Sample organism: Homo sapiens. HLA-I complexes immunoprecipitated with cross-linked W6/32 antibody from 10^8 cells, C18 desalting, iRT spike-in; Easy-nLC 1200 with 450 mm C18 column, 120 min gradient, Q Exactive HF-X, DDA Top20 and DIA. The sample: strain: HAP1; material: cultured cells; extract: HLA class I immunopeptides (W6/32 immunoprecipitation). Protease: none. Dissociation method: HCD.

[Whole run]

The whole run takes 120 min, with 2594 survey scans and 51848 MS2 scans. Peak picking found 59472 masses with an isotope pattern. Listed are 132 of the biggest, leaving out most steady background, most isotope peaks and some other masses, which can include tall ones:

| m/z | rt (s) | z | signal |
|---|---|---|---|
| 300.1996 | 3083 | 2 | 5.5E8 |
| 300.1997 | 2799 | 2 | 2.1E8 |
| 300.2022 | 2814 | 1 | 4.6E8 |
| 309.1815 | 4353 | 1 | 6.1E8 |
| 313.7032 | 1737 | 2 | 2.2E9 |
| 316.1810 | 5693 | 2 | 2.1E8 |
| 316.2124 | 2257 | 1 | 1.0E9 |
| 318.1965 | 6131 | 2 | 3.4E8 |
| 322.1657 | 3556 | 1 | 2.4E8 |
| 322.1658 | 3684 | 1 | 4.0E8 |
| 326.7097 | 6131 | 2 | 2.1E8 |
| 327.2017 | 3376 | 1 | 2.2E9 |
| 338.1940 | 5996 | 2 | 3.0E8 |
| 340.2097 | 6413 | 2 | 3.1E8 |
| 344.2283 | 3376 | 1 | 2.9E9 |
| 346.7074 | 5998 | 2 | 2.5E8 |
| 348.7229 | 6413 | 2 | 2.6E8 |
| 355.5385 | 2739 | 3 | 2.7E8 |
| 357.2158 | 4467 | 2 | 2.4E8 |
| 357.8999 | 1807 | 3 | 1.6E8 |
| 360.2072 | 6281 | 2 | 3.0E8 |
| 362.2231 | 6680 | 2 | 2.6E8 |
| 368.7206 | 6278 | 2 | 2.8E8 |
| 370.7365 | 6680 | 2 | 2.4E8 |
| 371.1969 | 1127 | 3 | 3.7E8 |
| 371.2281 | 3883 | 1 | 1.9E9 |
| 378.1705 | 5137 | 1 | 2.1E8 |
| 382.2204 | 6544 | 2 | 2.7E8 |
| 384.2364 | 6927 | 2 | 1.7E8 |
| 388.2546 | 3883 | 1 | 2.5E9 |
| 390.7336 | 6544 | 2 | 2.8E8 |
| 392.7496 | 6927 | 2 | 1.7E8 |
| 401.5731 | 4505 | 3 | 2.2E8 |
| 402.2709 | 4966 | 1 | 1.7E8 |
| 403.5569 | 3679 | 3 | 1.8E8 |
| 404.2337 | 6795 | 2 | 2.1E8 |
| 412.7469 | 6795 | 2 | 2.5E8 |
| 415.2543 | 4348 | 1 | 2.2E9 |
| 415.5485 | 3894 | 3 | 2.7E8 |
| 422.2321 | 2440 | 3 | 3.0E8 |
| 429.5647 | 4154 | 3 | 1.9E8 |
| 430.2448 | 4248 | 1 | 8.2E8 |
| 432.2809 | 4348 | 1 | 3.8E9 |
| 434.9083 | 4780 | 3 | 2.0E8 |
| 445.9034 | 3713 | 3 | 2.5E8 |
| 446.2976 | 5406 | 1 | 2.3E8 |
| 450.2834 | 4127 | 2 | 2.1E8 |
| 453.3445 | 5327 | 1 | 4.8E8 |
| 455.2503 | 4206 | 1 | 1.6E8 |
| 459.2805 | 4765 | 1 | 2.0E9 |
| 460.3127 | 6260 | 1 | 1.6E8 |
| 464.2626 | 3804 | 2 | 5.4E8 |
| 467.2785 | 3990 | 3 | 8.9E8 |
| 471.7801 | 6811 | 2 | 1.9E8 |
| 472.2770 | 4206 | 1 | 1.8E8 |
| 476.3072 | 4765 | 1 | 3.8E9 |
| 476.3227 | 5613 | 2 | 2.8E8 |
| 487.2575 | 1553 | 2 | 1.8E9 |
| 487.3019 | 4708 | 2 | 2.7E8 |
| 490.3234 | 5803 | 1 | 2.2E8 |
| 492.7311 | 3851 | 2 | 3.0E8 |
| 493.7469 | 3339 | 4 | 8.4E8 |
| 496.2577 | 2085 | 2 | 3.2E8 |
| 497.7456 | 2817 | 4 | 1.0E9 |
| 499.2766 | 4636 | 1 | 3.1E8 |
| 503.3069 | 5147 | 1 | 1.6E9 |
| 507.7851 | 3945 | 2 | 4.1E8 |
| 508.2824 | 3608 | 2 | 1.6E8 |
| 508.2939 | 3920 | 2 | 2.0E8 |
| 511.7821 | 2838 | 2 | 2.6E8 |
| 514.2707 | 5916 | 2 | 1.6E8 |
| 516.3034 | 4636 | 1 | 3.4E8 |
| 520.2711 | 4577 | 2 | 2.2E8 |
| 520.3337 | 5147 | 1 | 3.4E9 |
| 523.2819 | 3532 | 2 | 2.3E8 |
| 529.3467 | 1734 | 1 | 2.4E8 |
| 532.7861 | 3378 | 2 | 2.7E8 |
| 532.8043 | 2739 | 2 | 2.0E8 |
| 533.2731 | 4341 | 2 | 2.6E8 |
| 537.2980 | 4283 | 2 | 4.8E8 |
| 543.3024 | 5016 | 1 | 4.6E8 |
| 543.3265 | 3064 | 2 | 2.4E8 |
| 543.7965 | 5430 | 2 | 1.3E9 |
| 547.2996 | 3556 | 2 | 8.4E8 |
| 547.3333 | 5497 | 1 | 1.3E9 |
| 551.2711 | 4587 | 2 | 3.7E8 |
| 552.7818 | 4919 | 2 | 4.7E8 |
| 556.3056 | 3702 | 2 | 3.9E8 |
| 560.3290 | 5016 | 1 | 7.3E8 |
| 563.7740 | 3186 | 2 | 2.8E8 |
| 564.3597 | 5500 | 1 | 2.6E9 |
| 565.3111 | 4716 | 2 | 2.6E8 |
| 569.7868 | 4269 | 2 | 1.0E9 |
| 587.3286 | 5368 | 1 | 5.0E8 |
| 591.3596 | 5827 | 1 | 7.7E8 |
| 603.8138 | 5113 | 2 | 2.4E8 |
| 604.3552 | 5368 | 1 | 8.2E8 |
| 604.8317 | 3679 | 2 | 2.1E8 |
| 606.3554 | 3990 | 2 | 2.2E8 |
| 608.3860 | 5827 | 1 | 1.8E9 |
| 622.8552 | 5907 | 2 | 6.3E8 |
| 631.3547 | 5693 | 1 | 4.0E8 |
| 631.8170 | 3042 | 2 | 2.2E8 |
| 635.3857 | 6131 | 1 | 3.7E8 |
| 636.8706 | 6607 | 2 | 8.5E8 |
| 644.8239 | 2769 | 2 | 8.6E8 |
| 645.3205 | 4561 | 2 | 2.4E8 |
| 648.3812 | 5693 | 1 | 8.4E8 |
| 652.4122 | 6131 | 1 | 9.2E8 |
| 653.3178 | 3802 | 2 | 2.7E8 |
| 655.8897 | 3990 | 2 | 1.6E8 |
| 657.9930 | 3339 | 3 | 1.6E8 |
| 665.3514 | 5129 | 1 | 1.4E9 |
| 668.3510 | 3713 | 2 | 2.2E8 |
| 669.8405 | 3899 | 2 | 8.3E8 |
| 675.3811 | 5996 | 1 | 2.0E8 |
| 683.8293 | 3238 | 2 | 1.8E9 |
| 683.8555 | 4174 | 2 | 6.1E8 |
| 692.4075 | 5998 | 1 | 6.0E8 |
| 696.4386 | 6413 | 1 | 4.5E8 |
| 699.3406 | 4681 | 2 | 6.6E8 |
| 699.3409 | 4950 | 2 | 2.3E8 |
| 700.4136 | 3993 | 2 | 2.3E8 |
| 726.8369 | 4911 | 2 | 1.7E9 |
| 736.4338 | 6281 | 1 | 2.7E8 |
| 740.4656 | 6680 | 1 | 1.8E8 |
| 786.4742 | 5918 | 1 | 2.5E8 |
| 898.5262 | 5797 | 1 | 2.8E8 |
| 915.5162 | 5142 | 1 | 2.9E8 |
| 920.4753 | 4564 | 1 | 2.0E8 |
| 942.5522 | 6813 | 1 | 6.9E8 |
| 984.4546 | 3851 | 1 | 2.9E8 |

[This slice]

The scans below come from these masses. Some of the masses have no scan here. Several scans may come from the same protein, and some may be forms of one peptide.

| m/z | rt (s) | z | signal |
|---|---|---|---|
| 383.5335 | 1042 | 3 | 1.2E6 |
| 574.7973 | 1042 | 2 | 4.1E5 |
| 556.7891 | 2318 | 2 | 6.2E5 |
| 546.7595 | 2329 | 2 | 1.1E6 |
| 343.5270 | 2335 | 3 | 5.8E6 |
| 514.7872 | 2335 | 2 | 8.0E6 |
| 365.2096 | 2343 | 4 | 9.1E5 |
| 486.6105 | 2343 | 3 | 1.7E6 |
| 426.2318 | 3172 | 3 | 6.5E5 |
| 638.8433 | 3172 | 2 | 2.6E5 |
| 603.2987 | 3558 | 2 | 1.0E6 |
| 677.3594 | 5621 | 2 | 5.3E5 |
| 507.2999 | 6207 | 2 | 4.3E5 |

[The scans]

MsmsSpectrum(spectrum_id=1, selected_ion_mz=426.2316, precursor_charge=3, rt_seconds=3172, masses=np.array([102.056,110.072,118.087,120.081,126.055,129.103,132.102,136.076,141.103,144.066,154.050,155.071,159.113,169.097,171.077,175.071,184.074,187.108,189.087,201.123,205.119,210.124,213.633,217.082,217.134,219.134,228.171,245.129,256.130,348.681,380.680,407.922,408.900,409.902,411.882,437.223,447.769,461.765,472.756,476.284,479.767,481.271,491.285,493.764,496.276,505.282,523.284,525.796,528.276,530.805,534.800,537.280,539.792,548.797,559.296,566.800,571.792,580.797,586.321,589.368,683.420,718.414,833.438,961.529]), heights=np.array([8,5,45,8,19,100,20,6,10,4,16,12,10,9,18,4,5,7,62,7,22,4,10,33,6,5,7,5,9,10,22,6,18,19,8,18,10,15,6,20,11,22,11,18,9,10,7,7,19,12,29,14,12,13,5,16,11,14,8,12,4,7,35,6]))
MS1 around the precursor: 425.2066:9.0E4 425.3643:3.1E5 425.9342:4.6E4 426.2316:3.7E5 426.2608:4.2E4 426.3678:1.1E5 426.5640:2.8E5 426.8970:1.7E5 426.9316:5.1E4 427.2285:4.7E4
Peak identities:
ion	m/z
immonium E	102.056
y1	132.102
a2	189.087
y2-H2O	201.123
b2	217.082
y2	219.134
y8-NH3 2+	472.756
y4	476.284
y8 2+	481.271
y9 2+	530.805
y10-H2O 2+	586.321
y5	589.368
y6	718.414
y7	833.438
y8	961.529
Peptide: SEVKDEIRTSL
Probability: 99%

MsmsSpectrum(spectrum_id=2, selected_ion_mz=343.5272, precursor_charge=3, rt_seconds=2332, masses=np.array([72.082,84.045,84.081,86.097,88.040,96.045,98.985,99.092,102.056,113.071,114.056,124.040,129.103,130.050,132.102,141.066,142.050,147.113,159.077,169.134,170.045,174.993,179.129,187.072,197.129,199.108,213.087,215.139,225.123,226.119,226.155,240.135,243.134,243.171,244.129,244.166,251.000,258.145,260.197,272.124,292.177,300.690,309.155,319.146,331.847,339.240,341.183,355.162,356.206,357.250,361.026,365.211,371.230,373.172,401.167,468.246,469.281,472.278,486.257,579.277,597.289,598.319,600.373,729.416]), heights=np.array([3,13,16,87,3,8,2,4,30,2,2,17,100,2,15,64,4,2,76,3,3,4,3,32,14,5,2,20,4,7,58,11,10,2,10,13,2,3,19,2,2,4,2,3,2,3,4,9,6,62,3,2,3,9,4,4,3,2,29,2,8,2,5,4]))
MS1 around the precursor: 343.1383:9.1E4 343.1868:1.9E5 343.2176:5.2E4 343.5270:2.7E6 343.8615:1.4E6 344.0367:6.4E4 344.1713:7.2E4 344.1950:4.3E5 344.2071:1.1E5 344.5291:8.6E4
Peak identities:
ion	m/z
immonium E-H2O	84.045
immonium K-NH3	84.081
immonium L/I	86.097
immonium D	88.040
immonium E	102.056
y1	132.102
a2	159.077
y3 2+	179.129
b2	187.072
y2-NH3	243.171
y2	260.197
y5-NH3 2+	292.177
y5 2+	300.690
y3-H2O	339.240
int. KDP	341.183
int. EKD-H2O	355.162
y6-H2O 2+	356.206
y3	357.250
y6 2+	365.211
int. LEK	371.230
int. EKD	373.172
int. KDPK	469.281
y4	472.278
int. LEKD	486.257
y5	600.373
y6	729.416
Peptide: GELEKDPKL
Probability: 99%

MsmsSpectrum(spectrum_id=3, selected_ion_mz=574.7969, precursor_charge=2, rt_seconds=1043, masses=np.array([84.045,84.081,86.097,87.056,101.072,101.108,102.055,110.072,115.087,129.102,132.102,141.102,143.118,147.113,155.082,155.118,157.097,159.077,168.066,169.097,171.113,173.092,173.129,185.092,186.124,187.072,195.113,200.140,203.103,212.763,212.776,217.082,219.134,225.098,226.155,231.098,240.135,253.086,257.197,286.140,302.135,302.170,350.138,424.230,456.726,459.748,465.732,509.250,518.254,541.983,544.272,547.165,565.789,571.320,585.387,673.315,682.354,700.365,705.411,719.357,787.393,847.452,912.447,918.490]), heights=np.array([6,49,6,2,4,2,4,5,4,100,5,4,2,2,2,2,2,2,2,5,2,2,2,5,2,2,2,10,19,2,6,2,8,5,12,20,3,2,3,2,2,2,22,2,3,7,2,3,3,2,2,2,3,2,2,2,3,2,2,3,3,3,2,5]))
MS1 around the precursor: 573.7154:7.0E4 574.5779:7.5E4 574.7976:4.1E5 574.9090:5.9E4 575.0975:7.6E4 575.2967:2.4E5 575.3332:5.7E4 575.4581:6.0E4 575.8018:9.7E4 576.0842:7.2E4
Peak identities:
ion	m/z
immonium E-H2O	84.045
immonium K-NH3	84.081
immonium L/I	86.097
immonium N	87.056
immonium K	101.108
immonium E	102.055
y1	132.102
a2	203.103
y2	219.134
b2	231.098
b3	302.135
y7 2+	424.230
b8-H2O 2+	456.726
y8 2+	459.748
b8 2+	465.732
b9 2+	509.250
b5	544.272
precursor-H2O 2+	565.789
b6	673.315
y6	719.357
y7	847.452
b8-H2O	912.447
y8	918.490
Peptide: TEAKNEKESL
Probability: 99%

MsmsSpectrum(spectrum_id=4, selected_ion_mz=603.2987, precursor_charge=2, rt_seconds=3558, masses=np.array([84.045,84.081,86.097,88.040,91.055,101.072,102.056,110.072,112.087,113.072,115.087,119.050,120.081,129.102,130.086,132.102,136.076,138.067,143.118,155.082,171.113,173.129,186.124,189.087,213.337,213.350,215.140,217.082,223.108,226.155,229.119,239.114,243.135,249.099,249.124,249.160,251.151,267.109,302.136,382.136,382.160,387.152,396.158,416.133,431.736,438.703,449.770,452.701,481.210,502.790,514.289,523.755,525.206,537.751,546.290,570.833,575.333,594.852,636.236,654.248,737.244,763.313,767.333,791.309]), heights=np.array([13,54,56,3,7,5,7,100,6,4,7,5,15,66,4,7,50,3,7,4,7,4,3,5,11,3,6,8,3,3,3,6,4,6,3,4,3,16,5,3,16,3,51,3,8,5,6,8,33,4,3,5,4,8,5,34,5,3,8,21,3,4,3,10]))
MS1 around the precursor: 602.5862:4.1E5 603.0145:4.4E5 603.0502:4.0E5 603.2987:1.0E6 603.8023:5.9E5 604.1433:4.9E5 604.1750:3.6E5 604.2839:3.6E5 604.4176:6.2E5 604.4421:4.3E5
Peak identities:
ion	m/z
immonium E-H2O	84.045
immonium L/I	86.097
immonium D	88.040
immonium Q	101.072
immonium E	102.056
immonium H	110.072
y1	132.102
int. IG-CO	143.118
int. IG	171.113
a2	239.114
b2-H2O	249.099
int. HI	251.151
b2	267.109
b3	382.136
b7-H2O 2+	387.152
b7 2+	396.158
b8 2+	452.701
b9 2+	481.210
b10 2+	537.751
b6-H2O	636.236
b6	654.248
a7	763.313
b7	791.309
Peptide: HEDGSQHIGLL
Probability: 90%

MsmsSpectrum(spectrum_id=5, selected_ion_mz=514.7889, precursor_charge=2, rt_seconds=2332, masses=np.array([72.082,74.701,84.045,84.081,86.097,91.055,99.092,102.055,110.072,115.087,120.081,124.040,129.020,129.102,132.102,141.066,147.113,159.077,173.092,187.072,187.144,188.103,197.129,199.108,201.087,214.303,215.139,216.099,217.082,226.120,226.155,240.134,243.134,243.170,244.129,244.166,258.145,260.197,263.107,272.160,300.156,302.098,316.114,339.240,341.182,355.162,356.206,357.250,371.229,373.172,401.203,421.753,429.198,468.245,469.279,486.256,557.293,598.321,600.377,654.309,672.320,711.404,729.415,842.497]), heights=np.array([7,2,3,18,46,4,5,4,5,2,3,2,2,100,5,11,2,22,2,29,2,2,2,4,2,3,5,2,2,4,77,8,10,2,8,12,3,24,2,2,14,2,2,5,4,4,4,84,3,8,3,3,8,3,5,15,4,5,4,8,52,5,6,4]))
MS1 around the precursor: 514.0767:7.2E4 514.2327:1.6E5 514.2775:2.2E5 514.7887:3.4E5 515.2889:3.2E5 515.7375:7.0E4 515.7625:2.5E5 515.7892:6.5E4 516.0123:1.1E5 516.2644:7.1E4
The same neutral mass as scan 2, in a different charge state and at about the same time. The peaks in common include scan 2's b2, y1, y2, y3, y5 and y6.
Peak identities:
ion	m/z
immonium E-H2O	84.045
immonium K-NH3	84.081
immonium L/I	86.097
immonium E	102.055
y1	132.102
a2	159.077
b2	187.072
int. EL-CO	215.139
int. PK	226.155
int. EK-H2O	240.134
int. EL	243.134
y2-NH3	243.170
int. KD	244.129
int. EK	258.145
y2	260.197
a3	272.160
b3	300.156
y3-H2O	339.240
int. KDP	341.182
int. EKD-H2O	355.162
y6-H2O 2+	356.206
y3	357.250
int. LEK	371.229
int. EKD	373.172
a4	401.203
y7 2+	421.753
b4	429.198
int. KDPK	469.279
int. LEKD	486.256
b5	557.293
y5	600.377
b6-H2O	654.309
b6	672.320
y6-H2O	711.404
y6	729.415
y7	842.497
Peptide: GELEKDPKL
Probability: 99%

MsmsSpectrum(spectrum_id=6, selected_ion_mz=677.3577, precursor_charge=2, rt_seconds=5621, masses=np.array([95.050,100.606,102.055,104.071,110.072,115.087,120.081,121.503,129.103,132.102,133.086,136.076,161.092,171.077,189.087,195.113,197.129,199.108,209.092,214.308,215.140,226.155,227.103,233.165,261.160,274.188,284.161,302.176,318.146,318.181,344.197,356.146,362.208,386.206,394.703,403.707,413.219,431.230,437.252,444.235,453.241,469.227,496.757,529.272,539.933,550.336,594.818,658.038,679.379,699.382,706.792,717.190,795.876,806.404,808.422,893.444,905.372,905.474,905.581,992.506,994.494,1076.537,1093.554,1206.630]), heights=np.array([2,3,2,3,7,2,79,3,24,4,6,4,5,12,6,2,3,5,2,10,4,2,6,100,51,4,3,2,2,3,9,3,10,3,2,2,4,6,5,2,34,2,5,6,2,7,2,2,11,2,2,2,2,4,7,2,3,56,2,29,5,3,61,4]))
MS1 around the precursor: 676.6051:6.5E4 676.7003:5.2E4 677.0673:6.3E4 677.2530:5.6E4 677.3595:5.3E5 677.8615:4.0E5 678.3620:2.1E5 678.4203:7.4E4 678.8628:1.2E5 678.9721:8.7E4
Peak identities:
ion	m/z
immonium E	102.055
immonium F	120.081
immonium Y	136.076
int. TS-CO	161.092
int. TS-H2O	171.077
int. TS	189.087
int. LT-H2O	197.129
int. PE-CO	199.108
int. PE-H2O	209.092
int. LT	215.140
int. PE	227.103
a2	233.165
b2	261.160
y2	274.188
b3-H2O	344.197
int. PEE	356.146
b3	362.208
b4-H2O	431.230
y3	437.252
y7-H2O 2+	444.235
y7 2+	453.241
int. PEEL	469.227
y8 2+	496.757
y4	550.336
y10-H2O 2+	594.818
y5	679.379
y6	808.422
y7	905.474
y8	992.506
y9-NH3	1076.537
y9	1093.554
y10	1206.630
Peptide: FLTSPEELYRV
Probability: 99%

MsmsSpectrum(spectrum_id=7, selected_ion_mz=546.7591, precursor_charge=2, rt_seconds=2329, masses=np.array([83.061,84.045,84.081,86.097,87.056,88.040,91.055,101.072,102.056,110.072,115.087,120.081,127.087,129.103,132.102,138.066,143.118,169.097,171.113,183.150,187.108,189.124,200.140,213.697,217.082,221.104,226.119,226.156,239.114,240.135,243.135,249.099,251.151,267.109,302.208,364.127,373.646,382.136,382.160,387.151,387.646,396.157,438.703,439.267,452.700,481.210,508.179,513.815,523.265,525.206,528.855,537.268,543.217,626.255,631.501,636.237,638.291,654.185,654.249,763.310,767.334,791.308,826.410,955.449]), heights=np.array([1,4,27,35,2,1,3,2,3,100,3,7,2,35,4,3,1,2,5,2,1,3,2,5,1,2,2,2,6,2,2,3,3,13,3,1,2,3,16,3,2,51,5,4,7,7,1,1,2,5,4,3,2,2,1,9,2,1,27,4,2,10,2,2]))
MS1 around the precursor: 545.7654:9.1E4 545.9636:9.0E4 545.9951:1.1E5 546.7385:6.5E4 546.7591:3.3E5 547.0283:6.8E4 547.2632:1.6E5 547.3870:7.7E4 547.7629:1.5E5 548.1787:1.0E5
Relative to scan 4, the neutral mass is about 113.08 Da lighter. The peaks in common include that scan's b2, b3, b6, b7, b7 2+, b8 2+, b9 2+ and y1.
Peak identities:
ion	m/z
immonium E-H2O	84.045
immonium L/I	86.097
immonium D	88.040
immonium Q	101.072
immonium E	102.056
immonium H	110.072
y1	132.102
y2-H2O	171.113
y2	189.124
a2	239.114
b2-H2O	249.099
int. HI	251.151
b2	267.109
y3	302.208
b3-H2O	364.127
b3	382.136
b7-H2O 2+	387.151
b7-NH3 2+	387.646
b7 2+	396.157
y4	439.267
b8 2+	452.700
b9 2+	481.210
b5-H2O	508.179
a6	626.255
b6-H2O	636.237
b6	654.249
a7	763.310
b7	791.308
y8	826.410
y9	955.449
Peptide: HEDGSQHIGL
Probability: 99%

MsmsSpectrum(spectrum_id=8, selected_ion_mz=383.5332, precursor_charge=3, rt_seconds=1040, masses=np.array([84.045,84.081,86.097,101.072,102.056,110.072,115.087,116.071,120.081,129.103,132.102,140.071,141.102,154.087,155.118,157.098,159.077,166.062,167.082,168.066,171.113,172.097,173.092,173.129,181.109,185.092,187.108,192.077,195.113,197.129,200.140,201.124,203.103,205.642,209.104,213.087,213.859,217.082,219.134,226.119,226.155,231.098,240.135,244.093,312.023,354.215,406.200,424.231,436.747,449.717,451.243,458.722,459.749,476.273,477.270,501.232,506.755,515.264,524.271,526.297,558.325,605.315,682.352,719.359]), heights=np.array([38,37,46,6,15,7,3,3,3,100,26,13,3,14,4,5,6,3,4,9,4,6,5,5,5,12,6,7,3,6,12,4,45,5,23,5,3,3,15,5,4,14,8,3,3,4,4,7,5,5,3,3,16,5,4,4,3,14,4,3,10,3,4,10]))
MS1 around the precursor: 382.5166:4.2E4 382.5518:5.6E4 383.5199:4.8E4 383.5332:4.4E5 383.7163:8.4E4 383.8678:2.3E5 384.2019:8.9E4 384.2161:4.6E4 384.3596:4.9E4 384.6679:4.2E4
Same neutral mass as scan 3, in a different charge state and at about the same time. Shared peaks include that scan's b2, y1, y2, y6, y7 2+ and y8 2+.
Peak identities:
ion	m/z
immonium E-H2O	84.045
immonium K-NH3	84.081
immonium L/I	86.097
immonium E	102.056
y1	132.102
y2-H2O	201.124
a2	203.103
b2-H2O	213.087
y2	219.134
b2	231.098
y7 2+	424.231
y8 2+	459.749
y4	476.273
int. NEKE	501.232
y9-H2O 2+	515.264
y9 2+	524.271
y5	605.315
y6	719.359
Peptide: TEAKNEKESL
Probability: 99%

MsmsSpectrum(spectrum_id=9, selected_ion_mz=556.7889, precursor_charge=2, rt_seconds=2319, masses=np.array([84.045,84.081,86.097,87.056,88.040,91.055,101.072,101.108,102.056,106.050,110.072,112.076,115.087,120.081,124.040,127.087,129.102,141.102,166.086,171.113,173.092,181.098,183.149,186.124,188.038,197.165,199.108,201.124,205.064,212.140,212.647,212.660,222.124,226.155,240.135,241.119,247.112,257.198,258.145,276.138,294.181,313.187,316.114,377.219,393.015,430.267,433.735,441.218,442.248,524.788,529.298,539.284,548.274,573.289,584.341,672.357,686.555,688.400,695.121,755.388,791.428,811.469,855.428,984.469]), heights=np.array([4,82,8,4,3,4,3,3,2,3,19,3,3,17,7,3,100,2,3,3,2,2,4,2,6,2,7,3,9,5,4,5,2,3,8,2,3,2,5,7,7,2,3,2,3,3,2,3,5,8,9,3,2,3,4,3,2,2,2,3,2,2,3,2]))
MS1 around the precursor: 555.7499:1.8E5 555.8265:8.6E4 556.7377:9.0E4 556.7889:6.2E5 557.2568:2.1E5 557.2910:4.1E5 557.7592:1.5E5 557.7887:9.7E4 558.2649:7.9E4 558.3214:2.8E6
Peak identities:
ion	m/z
immonium E-H2O	84.045
immonium K-NH3	84.081
a1	101.108
immonium E	102.056
immonium F	120.081
y1	166.086
b2-H2O	240.135
b2-NH3	241.119
b2	258.145
y2	294.181
y3-CH4SO	377.219
y3	441.218
precursor-CH4SO 2+	524.788
precursor-NH3 2+	548.274
b5	573.289
b6	672.357
y7-CH4SO	791.428
y7	855.428
y8	984.469
Peptide: KESEVVM[Oxidation]KF
Probability: 90%

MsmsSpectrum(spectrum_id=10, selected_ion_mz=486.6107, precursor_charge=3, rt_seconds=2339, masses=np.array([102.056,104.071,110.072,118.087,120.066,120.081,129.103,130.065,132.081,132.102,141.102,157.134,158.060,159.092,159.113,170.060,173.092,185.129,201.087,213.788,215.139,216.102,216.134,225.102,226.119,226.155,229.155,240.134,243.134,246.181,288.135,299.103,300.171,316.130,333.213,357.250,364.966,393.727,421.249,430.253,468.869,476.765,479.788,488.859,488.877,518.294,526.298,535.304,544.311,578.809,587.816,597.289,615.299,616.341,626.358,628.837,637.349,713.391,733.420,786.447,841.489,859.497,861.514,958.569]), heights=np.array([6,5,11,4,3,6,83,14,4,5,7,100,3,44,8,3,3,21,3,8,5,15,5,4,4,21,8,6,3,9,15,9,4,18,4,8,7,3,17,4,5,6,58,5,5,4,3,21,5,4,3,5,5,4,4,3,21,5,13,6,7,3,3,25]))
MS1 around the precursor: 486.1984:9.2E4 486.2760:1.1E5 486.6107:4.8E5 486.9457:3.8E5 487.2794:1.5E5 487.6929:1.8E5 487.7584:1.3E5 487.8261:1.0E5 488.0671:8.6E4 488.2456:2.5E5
Peak identities:
ion	m/z
immonium E	102.056
y1	118.087
a2	157.134
immonium W	159.092
b2	185.129
int. KS	216.134
int. PK	226.155
y2-NH3	229.155
y2	246.181
int. WE-CO	288.135
int. LW	300.171
int. WE	316.130
y3	333.213
y9 2+	479.788
y5	518.294
y10-H2O 2+	535.304
y10 2+	544.311
int. PKSKNA	626.358
y11-NH3 2+	628.837
y11 2+	637.349
y7	733.420
y8	861.514
y9	958.569
Peptide: ALWEPKSKNASKV
Probability: 99%

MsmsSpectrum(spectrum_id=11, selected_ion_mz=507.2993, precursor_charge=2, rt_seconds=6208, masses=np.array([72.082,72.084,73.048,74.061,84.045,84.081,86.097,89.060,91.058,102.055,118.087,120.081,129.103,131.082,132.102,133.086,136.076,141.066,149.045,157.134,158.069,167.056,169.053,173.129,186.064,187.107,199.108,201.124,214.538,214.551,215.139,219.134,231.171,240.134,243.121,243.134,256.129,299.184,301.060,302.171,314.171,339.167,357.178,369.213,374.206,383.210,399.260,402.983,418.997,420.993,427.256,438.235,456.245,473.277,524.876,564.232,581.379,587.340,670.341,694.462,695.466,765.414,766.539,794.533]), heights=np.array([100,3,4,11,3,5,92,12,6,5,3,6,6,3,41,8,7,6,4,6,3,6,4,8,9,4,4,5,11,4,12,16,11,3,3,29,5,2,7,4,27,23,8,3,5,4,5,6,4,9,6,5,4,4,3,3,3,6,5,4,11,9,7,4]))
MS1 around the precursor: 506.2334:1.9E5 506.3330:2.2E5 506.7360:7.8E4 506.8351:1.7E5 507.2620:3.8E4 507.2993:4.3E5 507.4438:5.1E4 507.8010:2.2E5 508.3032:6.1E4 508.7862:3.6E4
Peak identities: nothing assigned
Peptide: unknown

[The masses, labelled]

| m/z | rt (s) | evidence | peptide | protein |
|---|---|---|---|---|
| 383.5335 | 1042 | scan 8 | TEAKNEKESL | CHD6 |
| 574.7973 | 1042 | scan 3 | TEAKNEKESL | CHD6 |
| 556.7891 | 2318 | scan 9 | KESEVVM[Oxidation]KF | ABCF3 |
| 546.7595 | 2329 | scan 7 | HEDGSQHIGL | TSEN2 |
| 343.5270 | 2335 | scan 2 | GELEKDPKL | CNOT11 |
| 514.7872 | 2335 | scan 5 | GELEKDPKL | CNOT11 |
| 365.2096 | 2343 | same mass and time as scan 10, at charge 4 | ALWEPKSKNASKV | C1D |
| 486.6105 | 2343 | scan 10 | ALWEPKSKNASKV | C1D |
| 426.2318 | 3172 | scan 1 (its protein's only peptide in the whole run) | SEVKDEIRTSL | CNTRL (rests on one peptide) |
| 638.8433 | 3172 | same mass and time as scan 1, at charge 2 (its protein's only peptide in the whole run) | SEVKDEIRTSL | CNTRL (rests on one peptide) |
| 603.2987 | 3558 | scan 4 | HEDGSQHIGLL | TSEN2 |
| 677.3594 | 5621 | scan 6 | FLTSPEELYRV | AHSA1 |
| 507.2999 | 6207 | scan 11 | no label | - |

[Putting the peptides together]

- Scans 4 and 7: 2 peptides of tRNA-splicing endonuclease subunit Sen2 (TSEN2, Q8NCE0). These scans cover residues 236-246 of its 465 residues.